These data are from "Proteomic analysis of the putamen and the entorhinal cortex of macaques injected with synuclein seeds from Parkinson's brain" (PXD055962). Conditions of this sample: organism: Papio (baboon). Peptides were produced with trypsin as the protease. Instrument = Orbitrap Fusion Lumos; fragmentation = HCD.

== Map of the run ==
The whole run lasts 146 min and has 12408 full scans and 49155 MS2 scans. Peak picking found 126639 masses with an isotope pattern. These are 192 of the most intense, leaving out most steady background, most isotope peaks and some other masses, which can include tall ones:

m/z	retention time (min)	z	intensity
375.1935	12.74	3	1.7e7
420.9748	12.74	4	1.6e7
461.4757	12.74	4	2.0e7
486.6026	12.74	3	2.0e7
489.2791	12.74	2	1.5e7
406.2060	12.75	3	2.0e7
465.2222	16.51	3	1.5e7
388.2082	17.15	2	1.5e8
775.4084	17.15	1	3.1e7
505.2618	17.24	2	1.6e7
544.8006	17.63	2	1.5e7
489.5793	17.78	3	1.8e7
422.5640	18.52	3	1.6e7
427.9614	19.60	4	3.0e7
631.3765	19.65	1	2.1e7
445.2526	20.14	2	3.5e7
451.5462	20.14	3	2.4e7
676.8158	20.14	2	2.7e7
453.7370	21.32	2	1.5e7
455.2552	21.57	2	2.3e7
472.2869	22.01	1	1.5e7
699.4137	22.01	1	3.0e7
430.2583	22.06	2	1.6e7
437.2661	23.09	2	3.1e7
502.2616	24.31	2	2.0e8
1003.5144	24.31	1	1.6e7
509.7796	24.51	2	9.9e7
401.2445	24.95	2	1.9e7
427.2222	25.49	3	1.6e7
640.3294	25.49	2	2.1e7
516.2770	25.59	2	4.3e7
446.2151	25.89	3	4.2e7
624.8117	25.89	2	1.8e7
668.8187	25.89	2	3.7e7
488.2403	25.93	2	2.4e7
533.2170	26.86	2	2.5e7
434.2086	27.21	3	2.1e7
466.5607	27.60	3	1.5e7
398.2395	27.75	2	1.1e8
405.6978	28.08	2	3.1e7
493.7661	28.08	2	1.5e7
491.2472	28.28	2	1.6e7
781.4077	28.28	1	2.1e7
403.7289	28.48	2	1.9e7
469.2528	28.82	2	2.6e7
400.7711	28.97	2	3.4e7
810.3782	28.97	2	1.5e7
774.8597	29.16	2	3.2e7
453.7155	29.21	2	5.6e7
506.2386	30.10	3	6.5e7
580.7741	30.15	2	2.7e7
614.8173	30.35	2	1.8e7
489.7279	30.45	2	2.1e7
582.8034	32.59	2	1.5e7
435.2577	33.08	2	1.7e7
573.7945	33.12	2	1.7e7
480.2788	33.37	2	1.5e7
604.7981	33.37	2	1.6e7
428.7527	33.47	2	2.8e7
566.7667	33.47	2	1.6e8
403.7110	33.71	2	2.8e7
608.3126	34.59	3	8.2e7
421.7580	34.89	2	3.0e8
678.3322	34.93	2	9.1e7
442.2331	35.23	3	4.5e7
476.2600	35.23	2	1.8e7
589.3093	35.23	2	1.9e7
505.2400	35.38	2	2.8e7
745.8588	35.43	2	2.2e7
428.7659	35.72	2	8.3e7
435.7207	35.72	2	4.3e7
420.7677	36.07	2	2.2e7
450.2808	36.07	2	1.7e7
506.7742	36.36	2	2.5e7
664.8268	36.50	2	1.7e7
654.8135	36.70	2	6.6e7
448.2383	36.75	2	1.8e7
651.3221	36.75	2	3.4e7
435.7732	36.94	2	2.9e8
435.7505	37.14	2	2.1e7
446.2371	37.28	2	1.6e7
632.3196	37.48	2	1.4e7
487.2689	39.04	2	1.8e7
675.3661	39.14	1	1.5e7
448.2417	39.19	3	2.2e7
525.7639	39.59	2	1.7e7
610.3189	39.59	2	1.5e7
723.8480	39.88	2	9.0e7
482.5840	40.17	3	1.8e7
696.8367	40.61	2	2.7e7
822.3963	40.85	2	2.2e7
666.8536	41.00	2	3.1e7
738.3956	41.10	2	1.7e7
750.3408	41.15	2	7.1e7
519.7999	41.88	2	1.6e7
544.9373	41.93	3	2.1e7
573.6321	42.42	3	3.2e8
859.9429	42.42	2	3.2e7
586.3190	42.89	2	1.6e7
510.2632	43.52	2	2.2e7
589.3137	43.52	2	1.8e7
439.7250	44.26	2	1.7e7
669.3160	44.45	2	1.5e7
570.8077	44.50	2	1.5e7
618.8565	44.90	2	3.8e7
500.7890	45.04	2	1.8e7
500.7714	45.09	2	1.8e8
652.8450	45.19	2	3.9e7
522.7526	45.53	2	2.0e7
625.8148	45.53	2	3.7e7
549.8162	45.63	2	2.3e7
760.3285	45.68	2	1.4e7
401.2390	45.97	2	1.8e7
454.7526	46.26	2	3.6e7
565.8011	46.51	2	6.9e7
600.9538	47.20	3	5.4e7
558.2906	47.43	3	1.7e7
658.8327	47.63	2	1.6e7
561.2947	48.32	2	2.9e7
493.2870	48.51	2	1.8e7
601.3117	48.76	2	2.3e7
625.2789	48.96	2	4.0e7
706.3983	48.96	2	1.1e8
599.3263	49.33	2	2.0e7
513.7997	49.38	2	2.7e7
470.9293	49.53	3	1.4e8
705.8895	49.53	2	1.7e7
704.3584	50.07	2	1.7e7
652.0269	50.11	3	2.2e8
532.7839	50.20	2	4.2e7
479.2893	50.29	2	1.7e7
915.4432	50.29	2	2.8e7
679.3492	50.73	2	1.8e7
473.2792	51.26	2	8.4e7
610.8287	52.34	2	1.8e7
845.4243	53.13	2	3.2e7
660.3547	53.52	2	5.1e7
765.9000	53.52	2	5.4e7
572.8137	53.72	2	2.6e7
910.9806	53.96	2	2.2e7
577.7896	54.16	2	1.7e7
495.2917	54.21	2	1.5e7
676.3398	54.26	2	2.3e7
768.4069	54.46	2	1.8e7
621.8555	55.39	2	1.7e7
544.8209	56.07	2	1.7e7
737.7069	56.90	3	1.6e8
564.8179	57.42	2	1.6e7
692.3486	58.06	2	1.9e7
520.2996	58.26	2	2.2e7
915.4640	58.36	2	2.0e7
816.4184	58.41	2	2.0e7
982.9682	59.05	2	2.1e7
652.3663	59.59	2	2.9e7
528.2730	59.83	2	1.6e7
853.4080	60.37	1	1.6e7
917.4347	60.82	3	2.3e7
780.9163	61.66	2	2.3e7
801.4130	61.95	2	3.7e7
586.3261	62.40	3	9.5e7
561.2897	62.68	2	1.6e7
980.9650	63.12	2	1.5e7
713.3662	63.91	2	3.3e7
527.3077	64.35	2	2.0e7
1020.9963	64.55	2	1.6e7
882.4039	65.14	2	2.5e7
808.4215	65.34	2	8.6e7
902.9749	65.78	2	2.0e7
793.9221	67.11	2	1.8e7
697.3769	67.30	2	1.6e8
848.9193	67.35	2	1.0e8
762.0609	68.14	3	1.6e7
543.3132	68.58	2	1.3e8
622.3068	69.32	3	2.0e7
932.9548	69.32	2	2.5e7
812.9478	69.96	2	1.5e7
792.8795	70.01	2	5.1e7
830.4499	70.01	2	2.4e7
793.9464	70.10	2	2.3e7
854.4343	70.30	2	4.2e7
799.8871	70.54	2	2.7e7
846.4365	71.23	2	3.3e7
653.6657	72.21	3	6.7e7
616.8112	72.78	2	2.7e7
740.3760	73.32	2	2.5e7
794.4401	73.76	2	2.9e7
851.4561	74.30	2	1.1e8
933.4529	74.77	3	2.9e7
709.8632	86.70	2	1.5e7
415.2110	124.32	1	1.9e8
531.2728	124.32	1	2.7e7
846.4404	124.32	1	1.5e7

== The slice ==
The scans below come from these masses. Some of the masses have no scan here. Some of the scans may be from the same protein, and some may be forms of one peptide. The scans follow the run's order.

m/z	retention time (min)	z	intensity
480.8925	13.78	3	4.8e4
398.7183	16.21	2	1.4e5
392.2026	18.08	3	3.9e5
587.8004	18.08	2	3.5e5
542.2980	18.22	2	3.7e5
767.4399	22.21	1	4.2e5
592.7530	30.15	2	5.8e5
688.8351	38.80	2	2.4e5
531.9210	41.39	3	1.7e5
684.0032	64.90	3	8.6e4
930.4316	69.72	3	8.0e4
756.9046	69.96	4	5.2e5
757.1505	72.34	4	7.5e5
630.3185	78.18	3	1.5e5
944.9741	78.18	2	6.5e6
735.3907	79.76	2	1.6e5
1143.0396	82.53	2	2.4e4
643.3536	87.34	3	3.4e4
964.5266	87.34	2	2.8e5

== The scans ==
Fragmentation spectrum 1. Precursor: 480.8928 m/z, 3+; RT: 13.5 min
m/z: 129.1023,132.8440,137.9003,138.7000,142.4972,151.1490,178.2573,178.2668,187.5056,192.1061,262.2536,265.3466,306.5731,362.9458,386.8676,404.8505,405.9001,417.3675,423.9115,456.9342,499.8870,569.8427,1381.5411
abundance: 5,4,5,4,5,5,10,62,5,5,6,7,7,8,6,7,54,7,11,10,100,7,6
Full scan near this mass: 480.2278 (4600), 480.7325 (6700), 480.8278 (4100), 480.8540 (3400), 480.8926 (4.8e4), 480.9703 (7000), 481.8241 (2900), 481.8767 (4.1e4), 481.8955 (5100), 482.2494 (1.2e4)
Fragment ions: none made
Likeliest peptide: unassigned

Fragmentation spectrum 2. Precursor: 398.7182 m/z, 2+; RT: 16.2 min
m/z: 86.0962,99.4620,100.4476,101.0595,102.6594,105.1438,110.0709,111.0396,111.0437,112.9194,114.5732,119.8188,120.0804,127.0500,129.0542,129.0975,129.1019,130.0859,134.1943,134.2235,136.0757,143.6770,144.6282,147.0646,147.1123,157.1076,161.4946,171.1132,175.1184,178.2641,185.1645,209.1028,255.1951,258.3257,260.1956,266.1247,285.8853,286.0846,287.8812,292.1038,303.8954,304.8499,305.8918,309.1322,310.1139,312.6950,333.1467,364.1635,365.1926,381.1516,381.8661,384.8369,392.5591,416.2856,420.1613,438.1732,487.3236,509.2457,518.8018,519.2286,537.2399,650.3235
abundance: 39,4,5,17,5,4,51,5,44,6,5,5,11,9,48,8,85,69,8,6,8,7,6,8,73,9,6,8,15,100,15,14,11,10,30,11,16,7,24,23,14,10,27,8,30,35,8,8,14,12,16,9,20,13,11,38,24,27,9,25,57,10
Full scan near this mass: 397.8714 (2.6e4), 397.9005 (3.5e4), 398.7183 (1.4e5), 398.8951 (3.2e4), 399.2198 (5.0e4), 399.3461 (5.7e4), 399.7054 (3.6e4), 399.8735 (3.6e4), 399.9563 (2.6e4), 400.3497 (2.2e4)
Fragment ions: 86.10 [imm L/I] | 110.07 [imm H] | 129.10 [y1-H2O+] | 130.09 [y1-NH3+] | 147.11 [y1+] | 209.10 [internal-HA] | 260.20 [y2+] | 266.12 [internal-HAG] | 292.10 [b3-H2O+] | 310.11 [b3+] | 312.70 [y6++] | 365.19 [internal-HAGV] | 381.15 [b4+] | 416.29 [y4+] | 420.16 [b5-H2O+] | 438.17 [b5+] | 487.32 [y5+] | 509.25 [a6+] | 519.23 [b6-H2O+] | 537.24 [b6+] | 650.32 [b7+]
Likeliest peptide: GDHAGVLK
Estimated confidence: 99%
Source protein: Fascin (FSCN1, A0A8I5NP93, Papio anubis)

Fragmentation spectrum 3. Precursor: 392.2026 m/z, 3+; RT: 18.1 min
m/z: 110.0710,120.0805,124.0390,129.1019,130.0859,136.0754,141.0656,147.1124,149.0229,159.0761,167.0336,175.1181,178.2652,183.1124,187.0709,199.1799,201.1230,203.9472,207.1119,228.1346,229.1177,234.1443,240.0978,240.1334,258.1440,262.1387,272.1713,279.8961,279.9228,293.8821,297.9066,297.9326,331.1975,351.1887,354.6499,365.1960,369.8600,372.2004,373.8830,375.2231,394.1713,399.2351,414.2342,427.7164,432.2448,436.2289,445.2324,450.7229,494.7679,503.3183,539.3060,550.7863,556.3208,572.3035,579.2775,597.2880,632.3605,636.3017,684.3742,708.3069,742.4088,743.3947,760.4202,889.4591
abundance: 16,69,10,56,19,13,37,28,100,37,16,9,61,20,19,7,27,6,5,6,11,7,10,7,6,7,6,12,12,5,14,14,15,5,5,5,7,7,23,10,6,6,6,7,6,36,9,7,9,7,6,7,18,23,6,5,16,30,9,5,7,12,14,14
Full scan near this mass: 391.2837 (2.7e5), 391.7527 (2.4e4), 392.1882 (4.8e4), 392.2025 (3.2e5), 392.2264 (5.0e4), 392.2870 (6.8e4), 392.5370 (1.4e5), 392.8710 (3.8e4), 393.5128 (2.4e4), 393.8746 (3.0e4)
Fragment ions: 129.10 [y1-H2O+] | 130.09 [y1-NH3+] | 147.11 [y1+] | 159.08 [a2+] | 187.07 [b2+] | 258.14 [a3+] | 262.14 [y2+] | 372.20 [y6-NH3++] | 375.22 [y3+] | 436.23 [y7-H2O++] | 445.23 [y7++] | 494.77 [y8++] | 503.32 [y4+] | 632.36 [y5+] | 742.41 [y6-H2O+] | 743.39 [y6-NH3+] | 760.42 [y6+] | 889.46 [y7+]
Likeliest peptide: GEVEQEKLDK
Estimated confidence: 99%
Source protein: Calcium-transporting ATPase (ATP2B4, A0A096MSR2, Papio anubis)

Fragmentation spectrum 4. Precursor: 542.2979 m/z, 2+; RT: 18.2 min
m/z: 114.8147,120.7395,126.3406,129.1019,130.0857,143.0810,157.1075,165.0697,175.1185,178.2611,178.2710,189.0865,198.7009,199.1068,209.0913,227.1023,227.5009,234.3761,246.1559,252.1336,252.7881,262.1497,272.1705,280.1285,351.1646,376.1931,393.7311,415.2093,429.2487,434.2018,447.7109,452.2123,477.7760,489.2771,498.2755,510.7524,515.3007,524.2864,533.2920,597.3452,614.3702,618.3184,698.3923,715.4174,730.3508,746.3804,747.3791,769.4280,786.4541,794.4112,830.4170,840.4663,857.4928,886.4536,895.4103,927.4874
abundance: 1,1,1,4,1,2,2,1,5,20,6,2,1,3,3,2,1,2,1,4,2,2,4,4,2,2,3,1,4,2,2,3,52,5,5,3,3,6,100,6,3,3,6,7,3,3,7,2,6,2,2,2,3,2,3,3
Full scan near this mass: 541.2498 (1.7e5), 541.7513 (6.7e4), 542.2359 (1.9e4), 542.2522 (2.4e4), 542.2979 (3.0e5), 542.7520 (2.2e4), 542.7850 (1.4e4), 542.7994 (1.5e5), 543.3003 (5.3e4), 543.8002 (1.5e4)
Fragment ions: 143.08 [internal-AA] | 157.11 [y1-H2O+] | 175.12 [y1+] | 199.11 [a2+] | 209.09 [b2-H2O+] | 227.10 [b2+] | 272.17 [y2+] | 280.13 [b3-H2O+] | 351.16 [b4-H2O+] | 393.73 [y7++] | 429.25 [y8++] | 452.21 [b5-H2O+] | 477.78 [y9++] | 498.28 [y4-NH3+] | 515.30 [y4+] | 533.29 [parent-H2O++] | 597.35 [y5-NH3+] | 614.37 [y5+] | 698.39 [y6-NH3+] | 715.42 [y6+] | 769.43 [y7-NH3+] | 786.45 [y7+] | 794.41 [b8-H2O+] | 840.47 [y8-NH3+] | 857.49 [y8+]
Likeliest peptide: EPAATVSRPR
Estimated confidence: 99%
Source protein: Drebrin-like protein (DBNL, A0A2I3M4Z2, Papio anubis)
Looks chimeric with: STM[Oxidation]QELNSR [z=2] - 189.09 [b2+] | 262.15 [y2+] | 376.19 [y3+] | 489.28 [y4+] | 618.32 [y5+] | 746.38 [y6+]

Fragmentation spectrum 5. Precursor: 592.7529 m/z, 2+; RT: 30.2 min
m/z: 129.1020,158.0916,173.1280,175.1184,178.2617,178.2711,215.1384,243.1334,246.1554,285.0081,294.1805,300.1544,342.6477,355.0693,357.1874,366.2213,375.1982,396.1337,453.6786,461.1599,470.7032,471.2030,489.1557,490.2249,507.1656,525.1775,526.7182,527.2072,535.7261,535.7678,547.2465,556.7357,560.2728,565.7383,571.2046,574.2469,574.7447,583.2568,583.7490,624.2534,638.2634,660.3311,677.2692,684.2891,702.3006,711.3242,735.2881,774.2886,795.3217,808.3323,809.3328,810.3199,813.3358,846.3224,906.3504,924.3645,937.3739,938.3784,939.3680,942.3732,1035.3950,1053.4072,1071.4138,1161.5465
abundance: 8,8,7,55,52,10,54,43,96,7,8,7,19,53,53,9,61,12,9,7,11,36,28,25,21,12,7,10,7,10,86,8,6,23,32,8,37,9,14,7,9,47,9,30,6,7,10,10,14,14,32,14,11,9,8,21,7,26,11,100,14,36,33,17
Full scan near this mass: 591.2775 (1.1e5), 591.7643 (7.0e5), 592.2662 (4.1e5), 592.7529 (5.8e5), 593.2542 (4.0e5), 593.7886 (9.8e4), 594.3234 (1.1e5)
Fragment ions: 158.09 [y1-NH3+] | 175.12 [y1+] | 215.14 [a2+] | 243.13 [b2+] | 246.16 [y2+] | 300.15 [internal-ELG] | 357.19 [y3-H2O+] | 375.20 [y3+] | 396.13 [b3+] | 490.22 [y4+] | 507.17 [b4-H2O+] | 525.18 [b4+] | 527.21 [y9-H2O++] | 547.25 [y5+] | 583.75 [parent-H2O++] | 638.26 [b5+] | 660.33 [y6+] | 677.27 [b6-H2O+] | 924.36 [y8-H2O+] | 942.37 [y8+] | 1053.41 [y9-H2O+] | 1071.41 [y9+]
Likeliest peptide: IEEELGDEAR + an aluminium ion in place of three protons (+23.958 Da) (site open)
Estimated confidence: 90%
Source protein: phosphopyruvate hydratase (ENO2, A0A096MTX5, Papio anubis)

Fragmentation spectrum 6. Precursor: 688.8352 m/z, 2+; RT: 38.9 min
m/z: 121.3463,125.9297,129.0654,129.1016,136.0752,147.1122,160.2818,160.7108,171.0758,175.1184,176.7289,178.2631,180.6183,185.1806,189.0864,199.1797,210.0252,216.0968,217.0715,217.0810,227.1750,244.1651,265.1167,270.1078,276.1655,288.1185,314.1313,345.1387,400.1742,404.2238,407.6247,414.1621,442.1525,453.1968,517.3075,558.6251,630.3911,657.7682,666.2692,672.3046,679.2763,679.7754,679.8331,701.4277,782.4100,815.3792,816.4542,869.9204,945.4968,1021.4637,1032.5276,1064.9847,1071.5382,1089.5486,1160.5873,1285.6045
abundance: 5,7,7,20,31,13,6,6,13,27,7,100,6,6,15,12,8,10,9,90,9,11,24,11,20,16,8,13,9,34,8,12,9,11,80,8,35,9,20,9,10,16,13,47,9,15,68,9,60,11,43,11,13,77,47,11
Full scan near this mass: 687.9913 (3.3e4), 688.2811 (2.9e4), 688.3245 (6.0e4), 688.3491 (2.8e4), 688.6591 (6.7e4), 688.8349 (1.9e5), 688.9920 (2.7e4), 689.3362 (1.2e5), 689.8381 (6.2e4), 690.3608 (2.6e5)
Fragment ions: 129.07 [internal-AG] | 175.12 [y1+] | 189.09 [a2+] | 199.18 [internal-IL-CO] | 216.10 [internal-AGS] | 217.08 [b2+] | 227.18 [internal-IL] | 270.11 [b3-H2O+] | 276.17 [y2+] | 288.12 [b3+] | 345.14 [b4+] | 404.22 [y3+] | 414.16 [b5-H2O+] | 517.31 [y4+] | 630.39 [y5+] | 679.83 [parent-H2O++] | 701.43 [y6+] | 816.45 [y7+] | 945.50 [y8+] | 1032.53 [y9+] | 1071.54 [y10-H2O+] | 1089.55 [y10+] | 1160.59 [y11+]
Likeliest peptide: TDAGSEDAILQTR
Estimated confidence: 99%
Source protein: Ubiquitin-like-conjugating enzyme ATG3 (A0A096NWY4, Papio anubis)

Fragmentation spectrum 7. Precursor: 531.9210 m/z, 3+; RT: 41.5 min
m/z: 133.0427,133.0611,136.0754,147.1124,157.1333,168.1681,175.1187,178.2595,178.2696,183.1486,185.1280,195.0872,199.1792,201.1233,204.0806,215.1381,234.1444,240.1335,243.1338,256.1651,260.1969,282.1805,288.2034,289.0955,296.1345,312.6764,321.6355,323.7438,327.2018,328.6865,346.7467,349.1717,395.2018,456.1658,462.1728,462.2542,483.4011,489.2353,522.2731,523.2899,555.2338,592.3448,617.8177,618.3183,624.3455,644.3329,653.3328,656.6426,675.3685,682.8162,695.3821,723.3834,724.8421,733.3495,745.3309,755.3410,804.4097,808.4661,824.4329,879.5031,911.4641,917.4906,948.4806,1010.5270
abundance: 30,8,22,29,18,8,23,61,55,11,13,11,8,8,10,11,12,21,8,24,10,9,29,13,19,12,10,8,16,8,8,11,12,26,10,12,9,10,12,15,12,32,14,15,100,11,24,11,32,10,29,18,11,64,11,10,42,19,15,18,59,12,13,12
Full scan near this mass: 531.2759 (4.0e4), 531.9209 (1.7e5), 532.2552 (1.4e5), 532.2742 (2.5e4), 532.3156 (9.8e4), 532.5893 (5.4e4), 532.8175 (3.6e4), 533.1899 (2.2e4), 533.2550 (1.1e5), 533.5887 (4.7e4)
Fragment ions: 133.04 [imm C(cam)] | 147.11 [y1+] | 260.20 [y2+] | 289.10 [b3+] | 296.13 [internal-ASH] | 395.20 [internal-ASHV] | 456.17 [internal-C[Carbamidomethyl]ASH] | 489.24 [y13+++] | 592.34 [y5+] | 617.82 [y11++] | 618.32 [y11++ isotope] | 644.33 [y12-H2O++] | 653.33 [y12++] | 723.38 [y6+] | 724.84 [y13-NH3++] | 733.35 [y13++] | 824.43 [y7+] | 911.46 [y8+] | 1010.53 [y9+]
Likeliest peptide: GAC[Carbamidomethyl]ASHVSTMANFLK
Estimated confidence: 99%
Source protein: Drebrin-like protein (DBNL, A0A2I3M4Z2, Papio anubis)
Looks chimeric with: ALALAPGPPTR [z=2] - 175.12 [y1+] | 185.13 [b2+] | 256.17 [b3+] | 624.35 [y6+] | 695.38 [y7+] | 808.47 [y8+] | 879.50 [y9+]

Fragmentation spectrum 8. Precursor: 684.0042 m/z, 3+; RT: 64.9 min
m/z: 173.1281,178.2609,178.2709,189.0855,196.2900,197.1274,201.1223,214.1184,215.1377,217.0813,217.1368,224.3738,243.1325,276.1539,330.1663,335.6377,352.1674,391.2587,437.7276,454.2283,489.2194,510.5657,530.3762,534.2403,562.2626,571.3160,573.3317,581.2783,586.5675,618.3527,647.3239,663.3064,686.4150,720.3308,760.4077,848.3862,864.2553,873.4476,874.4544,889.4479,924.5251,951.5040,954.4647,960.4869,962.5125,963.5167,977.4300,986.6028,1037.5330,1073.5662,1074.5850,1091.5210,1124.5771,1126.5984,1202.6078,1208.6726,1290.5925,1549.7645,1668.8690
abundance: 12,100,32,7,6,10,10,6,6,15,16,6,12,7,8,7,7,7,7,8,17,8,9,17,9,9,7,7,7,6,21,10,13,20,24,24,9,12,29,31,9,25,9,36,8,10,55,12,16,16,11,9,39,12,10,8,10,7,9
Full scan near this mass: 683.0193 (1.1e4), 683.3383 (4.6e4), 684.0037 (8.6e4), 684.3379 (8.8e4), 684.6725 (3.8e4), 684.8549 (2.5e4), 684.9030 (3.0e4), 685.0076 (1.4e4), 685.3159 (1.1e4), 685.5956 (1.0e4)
Fragment ions: 276.15 [y2+] | 489.22 [b8++] | 534.24 [y4+] | 562.26 [b4+] | 581.28 [b10++] | 647.32 [y5+] | 663.31 [b5+] | 720.33 [b6+] | 760.41 [y6+] | 848.39 [b7+] | 889.45 [y7+] | 960.49 [y8+] | 977.43 [b8+] | 1073.57 [y9+] | 1202.61 [y10+] | 1290.59 [b11+]
Likeliest peptide: RFEETGQELAELLEEEK
Estimated confidence: 99%
Source protein: ADP-ribosylation factor-like protein 3 (ARL3, A0A2I3NGP0, Papio anubis)

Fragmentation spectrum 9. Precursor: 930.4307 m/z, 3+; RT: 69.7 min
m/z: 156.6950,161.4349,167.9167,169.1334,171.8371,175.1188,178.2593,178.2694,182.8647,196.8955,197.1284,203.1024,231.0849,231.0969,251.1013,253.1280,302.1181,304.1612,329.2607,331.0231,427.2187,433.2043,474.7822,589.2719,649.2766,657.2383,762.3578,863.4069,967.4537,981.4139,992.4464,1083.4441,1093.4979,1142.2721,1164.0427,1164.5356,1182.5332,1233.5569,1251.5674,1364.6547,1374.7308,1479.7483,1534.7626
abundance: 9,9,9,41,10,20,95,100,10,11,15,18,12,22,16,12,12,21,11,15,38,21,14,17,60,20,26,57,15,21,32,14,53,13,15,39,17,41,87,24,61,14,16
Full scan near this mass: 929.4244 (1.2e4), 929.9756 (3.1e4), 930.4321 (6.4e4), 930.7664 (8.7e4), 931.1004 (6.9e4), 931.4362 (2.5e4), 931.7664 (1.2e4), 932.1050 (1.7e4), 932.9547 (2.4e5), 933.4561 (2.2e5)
Fragment ions: 169.13 [internal-PV-CO] | 175.12 [y1+] | 197.13 [internal-PV] | 203.10 [a2+] | 231.10 [b2+] | 304.16 [y2+] | 427.22 [b4+] | 433.20 [y3+] | 649.28 [y5+] | 657.24 [internal-PEEGED] | 762.36 [y6+] | 863.41 [y7+] | 967.45 [y18-NH3++] | 992.45 [y8+] | 1083.44 [b10+] | 1093.50 [y9+] | 1164.54 [y10+] | 1233.56 [y11-H2O+] | 1251.57 [y11+] | 1364.65 [y12+]
Likeliest peptide: TEPVPEEGEDVAATISATETLSEEER
Estimated confidence: 99%
Source protein: Tumor protein D52 (TPD52, A0A2I3M0G7, Papio anubis)

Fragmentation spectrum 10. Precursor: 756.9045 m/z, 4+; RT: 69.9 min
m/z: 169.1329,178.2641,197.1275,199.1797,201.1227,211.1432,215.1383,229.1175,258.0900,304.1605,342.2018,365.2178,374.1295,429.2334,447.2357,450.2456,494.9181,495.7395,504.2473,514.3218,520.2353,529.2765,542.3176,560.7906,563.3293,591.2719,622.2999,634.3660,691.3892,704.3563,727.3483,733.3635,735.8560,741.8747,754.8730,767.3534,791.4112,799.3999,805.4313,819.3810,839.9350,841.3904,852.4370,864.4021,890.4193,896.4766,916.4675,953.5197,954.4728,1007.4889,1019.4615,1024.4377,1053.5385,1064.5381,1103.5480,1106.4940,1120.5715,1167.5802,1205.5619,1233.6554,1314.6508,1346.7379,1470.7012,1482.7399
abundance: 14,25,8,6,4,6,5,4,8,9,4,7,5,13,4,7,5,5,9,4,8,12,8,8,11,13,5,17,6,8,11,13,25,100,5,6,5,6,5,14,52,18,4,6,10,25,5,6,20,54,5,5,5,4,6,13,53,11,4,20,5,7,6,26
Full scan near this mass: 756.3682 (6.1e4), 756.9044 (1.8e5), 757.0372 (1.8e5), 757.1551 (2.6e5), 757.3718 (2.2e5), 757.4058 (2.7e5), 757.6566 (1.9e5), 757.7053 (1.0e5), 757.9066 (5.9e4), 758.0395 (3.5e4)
Fragment ions: 169.13 [internal-PV-CO] | 197.13 [internal-PV] | 211.14 [internal-LP] | 229.12 [internal-DL] | 342.20 [internal-DLI] | 365.22 [internal-PVPA] | 374.13 [internal-GNSD] | 450.25 [b4+] | 494.92 [y15+++] | 495.74 [b10-NH3++] | 504.25 [b10++] | 529.28 [internal-PAFNV] | 560.79 [b11++] | 563.33 [b5+] | 634.37 [b6+] | 691.39 [b7+] | 727.35 [y8+] | 733.36 [y15-NH3++] | 741.87 [y15++] | 791.41 [y16++] | 805.43 [b8+] | 839.94 [y17++] | 841.39 [y9+] | 896.48 [y18++] | 954.47 [y10+] | 1007.49 [b10+] | 1053.54 [y11+] | 1103.55 [b11-NH3+] | 1120.57 [b11+] | 1167.58 [y12+] | 1233.66 [b12+] | 1314.65 [y13+] | 1346.74 [b13+] | 1482.74 [y15+]
Likeliest peptide: HIAQLAGNSDLILPVPAFNVINGGSHAGNK
Estimated confidence: 99%
Source protein: phosphopyruvate hydratase (ENO2, A0A096MTX5, Papio anubis)
Looks chimeric with: LSVEIPC[Carbamidomethyl]PPAVSEADLATDER [z=3] - 201.12 [b2+] | 304.16 [y2+] | 429.23 [b4+] | 520.24 [y4+] | 542.32 [b5+] | 591.27 [y5+] | 704.36 [y6+] | 799.40 [b7+] | 819.38 [y7+] | 890.42 [y8+] | 1019.46 [y9+] | 1064.54 [b10+] | 1106.49 [y10+] | 1205.56 [y11+] | 1470.70 [y14+]

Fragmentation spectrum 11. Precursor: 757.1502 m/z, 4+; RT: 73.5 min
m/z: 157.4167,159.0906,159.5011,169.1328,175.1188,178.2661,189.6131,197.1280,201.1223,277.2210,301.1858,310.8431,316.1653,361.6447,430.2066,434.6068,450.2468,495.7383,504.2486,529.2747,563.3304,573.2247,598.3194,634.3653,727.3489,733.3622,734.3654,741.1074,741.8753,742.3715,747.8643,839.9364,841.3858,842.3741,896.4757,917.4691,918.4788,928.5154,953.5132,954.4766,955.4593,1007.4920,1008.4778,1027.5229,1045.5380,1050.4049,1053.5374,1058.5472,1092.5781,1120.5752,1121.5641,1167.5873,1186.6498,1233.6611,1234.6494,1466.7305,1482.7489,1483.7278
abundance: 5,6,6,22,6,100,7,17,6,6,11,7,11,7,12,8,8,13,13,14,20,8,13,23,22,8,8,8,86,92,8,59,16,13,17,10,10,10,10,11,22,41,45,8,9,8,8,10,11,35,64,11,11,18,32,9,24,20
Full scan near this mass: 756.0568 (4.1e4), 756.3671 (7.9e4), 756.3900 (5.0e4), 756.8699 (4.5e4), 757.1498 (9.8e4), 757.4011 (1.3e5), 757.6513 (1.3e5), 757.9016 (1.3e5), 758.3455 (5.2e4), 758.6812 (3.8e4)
Fragment ions: 169.13 [internal-PV-CO] | 197.13 [internal-PV] | 316.17 [internal-PAF] | 430.21 [internal-PAFN] | 450.25 [b4+] | 495.74 [b10-H2O++] | 529.27 [internal-PAFNV] | 563.33 [b5+] | 634.37 [b6+] | 727.35 [y8+] | 733.36 [y15-NH3++] | 741.88 [y15++] | 742.37 [y15++ isotope] | 839.94 [y17++] | 841.39 [y9+] | 896.48 [y18++] | 954.48 [y10+] | 1008.48 [b10+] | 1053.54 [y11+] | 1121.56 [b11+] | 1167.59 [y12+] | 1234.65 [b12+] | 1482.75 [y15+]
Likeliest peptide: HIAQLAGN[Deamidated]SDLILPVPAFNVINGGSHAGNK
Estimated confidence: 20%
Next best: HIAQLAGNSDLILPVPAFNVINGGSHAGNK as its M+1 isotope (prob. 5%); other (prob. 75%)
Source protein: phosphopyruvate hydratase (ENO2, A0A096MTX5, Papio anubis), if the peptide is right

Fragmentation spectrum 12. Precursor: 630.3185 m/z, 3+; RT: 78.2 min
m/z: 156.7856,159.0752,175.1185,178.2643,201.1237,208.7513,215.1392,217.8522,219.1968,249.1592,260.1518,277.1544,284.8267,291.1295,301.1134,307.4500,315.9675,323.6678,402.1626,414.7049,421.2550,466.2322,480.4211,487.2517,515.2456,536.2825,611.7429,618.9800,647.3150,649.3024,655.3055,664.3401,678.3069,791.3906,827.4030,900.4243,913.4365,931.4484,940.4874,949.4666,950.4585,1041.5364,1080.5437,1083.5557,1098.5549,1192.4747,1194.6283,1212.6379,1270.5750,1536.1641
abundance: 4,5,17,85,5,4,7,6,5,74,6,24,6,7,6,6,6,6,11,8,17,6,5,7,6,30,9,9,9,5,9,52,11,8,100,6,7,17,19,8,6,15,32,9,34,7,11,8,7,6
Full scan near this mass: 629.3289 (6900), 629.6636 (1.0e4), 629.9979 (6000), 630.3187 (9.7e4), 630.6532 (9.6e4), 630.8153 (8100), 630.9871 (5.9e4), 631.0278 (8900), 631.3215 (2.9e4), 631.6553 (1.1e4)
Fragment ions: 159.08 [internal-TG] | 175.12 [y1+] | 215.14 [internal-IT] | 249.16 [a2+] | 277.15 [b2+] | 301.11 [internal-GDQ] | 323.67 [y5-H2O++] | 402.16 [internal-TGDQ] | 421.26 [y3+] | 536.28 [y4+] | 647.32 [y5-NH3+] | 664.34 [y5+] | 678.31 [b6+] | 791.39 [b7+] | 827.40 [y6+] | 931.45 [b9-H2O+] | 940.49 [y7+] | 949.47 [b9+] | 1041.54 [y8+] | 1080.54 [y9-H2O+] | 1098.55 [y9+]
Likeliest peptide: YITGDQLGTLYQDFVR
Estimated confidence: 99%
Source protein: phosphopyruvate hydratase (ENO2, A0A096MTX5, Papio anubis)

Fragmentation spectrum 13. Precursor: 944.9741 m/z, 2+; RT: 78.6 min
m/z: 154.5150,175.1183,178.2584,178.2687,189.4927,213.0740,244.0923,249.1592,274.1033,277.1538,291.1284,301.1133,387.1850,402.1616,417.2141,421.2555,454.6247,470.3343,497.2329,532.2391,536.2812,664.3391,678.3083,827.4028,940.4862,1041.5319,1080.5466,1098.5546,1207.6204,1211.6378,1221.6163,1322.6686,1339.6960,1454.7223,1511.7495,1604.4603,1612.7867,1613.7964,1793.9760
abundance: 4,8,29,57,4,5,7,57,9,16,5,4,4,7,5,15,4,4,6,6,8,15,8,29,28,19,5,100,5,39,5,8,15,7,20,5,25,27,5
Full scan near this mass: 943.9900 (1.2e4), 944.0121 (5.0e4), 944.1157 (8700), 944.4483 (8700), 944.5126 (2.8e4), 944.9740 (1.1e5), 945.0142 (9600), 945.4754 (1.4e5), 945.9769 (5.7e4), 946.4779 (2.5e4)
The same neutral mass as scan 12, in a different charge state and at about the same time. Recurring here: scan 12's y1+, y3+, y4+, y5+, y6+, y7+, y8+ and y9+.
Fragment ions: 175.12 [y1+] | 244.09 [internal-DQ] | 249.16 [a2+] | 274.10 [internal-TGD] | 277.15 [b2+] | 301.11 [internal-GDQ] | 387.19 [internal-ITGD] | 402.16 [internal-TGDQ] | 417.21 [b4-H2O+] | 421.26 [y3+] | 532.24 [b5-H2O+] | 536.28 [y4+] | 664.34 [y5+] | 678.31 [b6+] | 827.40 [y6+] | 940.49 [y7+] | 1041.53 [y8+] | 1080.55 [y9-H2O+] | 1098.55 [y9+] | 1211.64 [y10+] | 1322.67 [y11-NH3+] | 1339.70 [y11+] | 1454.72 [y12+] | 1511.75 [y13+] | 1612.79 [y14+] | 1613.80 [y14+ isotope]
Likeliest peptide: YITGDQLGTLYQDFVR
Estimated confidence: 99%
Source protein: phosphopyruvate hydratase (ENO2, A0A096MTX5, Papio anubis)

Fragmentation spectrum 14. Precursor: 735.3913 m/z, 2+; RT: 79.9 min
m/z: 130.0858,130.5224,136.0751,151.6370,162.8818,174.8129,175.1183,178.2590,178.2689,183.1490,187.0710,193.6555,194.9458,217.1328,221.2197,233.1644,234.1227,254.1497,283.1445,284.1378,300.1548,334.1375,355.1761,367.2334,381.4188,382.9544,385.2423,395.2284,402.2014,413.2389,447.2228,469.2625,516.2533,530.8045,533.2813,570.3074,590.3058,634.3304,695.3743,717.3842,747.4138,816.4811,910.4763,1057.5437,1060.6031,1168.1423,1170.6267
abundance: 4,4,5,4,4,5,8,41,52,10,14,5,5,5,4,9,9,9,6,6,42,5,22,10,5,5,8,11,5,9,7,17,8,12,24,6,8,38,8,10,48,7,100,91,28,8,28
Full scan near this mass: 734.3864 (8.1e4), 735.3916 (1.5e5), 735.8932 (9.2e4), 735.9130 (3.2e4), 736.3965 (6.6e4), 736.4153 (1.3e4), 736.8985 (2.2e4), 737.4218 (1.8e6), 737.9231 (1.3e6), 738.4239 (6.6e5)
Fragment ions: 136.08 [imm Y] | 175.12 [y1+] | 187.07 [b2+] | 300.15 [b3+] | 385.24 [a4+] | 395.23 [b4-H2O+] | 413.24 [b4+] | 516.25 [y4-NH3+] | 533.28 [y4+] | 634.33 [y5+] | 747.41 [y6+] | 910.48 [y7+] | 1057.54 [y8+] | 1170.63 [y9+]
Likeliest peptide: EGILFYITPNFR
Estimated confidence: 99%
Source protein: Transporter (SLC6A1, A0A2I3M859, Papio anubis)

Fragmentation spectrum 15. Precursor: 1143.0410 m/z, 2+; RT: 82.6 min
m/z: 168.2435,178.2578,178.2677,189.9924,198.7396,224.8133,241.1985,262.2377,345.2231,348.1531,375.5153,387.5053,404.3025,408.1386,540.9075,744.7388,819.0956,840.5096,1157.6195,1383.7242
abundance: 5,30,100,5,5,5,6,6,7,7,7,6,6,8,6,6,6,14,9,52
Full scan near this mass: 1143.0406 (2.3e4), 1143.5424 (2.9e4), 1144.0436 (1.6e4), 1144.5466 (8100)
Fragment ions: 345.22 [y3+] | 348.15 [b3+] | 408.14 [internal-YED] | 840.51 [y7+] | 1157.62 [y10+] | 1383.72 [y12+]
Likeliest peptide: FAEYEDFPETSEPVWILGR
Estimated confidence: 90%
Source protein: Cysteine protease (ATG4B, A0A8I5NRJ5, Papio anubis)

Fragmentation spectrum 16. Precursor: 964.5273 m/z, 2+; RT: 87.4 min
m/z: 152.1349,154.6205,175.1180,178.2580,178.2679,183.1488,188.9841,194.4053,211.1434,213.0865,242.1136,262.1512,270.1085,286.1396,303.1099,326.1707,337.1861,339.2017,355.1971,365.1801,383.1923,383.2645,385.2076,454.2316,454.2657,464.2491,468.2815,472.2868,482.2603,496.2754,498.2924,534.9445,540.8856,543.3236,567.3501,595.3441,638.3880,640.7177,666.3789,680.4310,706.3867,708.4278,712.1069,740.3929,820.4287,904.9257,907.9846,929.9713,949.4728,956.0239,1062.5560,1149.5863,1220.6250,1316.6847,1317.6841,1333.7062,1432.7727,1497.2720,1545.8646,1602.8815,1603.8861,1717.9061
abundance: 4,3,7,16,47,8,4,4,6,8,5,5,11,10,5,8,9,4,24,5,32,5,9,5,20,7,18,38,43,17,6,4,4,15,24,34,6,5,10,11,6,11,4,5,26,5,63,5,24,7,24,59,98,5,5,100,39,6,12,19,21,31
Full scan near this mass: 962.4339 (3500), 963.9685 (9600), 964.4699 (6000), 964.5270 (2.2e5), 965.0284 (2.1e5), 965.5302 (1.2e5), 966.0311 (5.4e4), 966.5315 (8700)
Fragment ions: 175.12 [y1+] | 183.15 [a2+] | 211.14 [b2+] | 262.15 [y2+] | 365.18 [b4-NH3+] | 383.26 [internal-GLVI] | 472.29 [y4+] | 543.32 [y5+] | 706.39 [y6+] | 820.43 [y7+] | 949.47 [y8+] | 1062.56 [y9+] | 1149.59 [y10+] | 1220.63 [y11+] | 1316.68 [y12-NH3+] | 1317.68 [y12-NH3+ isotope] | 1333.71 [y12+] | 1432.77 [y13+] | 1545.86 [y14+] | 1602.88 [y15+] | 1603.89 [y15+ isotope]
Likeliest peptide: LPNGLVIASLENYAPLSR as its M+1 isotope
Estimated confidence: 90%
Source protein: Cytochrome b-c1 complex subunit 2, mitochondrial (UQCRC2, A0A096NHA5, Papio anubis)

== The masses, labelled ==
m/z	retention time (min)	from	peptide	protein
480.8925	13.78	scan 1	unknown	-
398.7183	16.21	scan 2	GDHAGVLK	FSCN1
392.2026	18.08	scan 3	GEVEQEKLDK	ATP2B4
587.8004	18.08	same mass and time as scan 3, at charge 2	GEVEQEKLDK	ATP2B4
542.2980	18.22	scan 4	EPAATVSRPR	DBNL
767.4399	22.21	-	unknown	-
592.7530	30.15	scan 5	IEEELGDEAR and an aluminium ion in place of three protons (+23.958 Da), position not fixed by the fragments	ENO2
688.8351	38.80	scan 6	TDAGSEDAILQTR	Ubiquitin-like-conjugating enzyme ATG3 (A0A096NWY4)
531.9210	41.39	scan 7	GAC[Carbamidomethyl]ASHVSTMANFLK	DBNL
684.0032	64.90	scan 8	RFEETGQELAELLEEEK	ARL3
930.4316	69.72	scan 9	TEPVPEEGEDVAATISATETLSEEER	TPD52
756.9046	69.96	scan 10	HIAQLAGNSDLILPVPAFNVINGGSHAGNK	ENO2
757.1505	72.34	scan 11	HIAQLAGN[Deamidated]SDLILPVPAFNVINGGSHAGNK (only a guess)	ENO2, if the peptide is right
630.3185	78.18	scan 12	YITGDQLGTLYQDFVR	ENO2
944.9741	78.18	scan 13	YITGDQLGTLYQDFVR	ENO2
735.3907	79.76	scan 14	EGILFYITPNFR	SLC6A1
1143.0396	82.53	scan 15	FAEYEDFPETSEPVWILGR	ATG4B
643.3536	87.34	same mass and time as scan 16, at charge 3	LPNGLVIASLENYAPLSR as its M+1 isotope	UQCRC2
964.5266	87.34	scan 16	LPNGLVIASLENYAPLSR as its M+1 isotope	UQCRC2

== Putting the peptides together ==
- Scans 4 and 7: 2 peptides of Drebrin-like protein (DBNL, A0A2I3M4Z2, Papio anubis). These scans cover residues 95-109 and 301-310 of its 431 residues.
- Scans 5, 10, 12 and 13: 3 peptides of phosphopyruvate hydratase (ENO2, A0A096MTX5, Papio anubis). These scans cover residues 133-162, 270-285 and 413-422 of its 434 residues. Scan 11 may belong here too.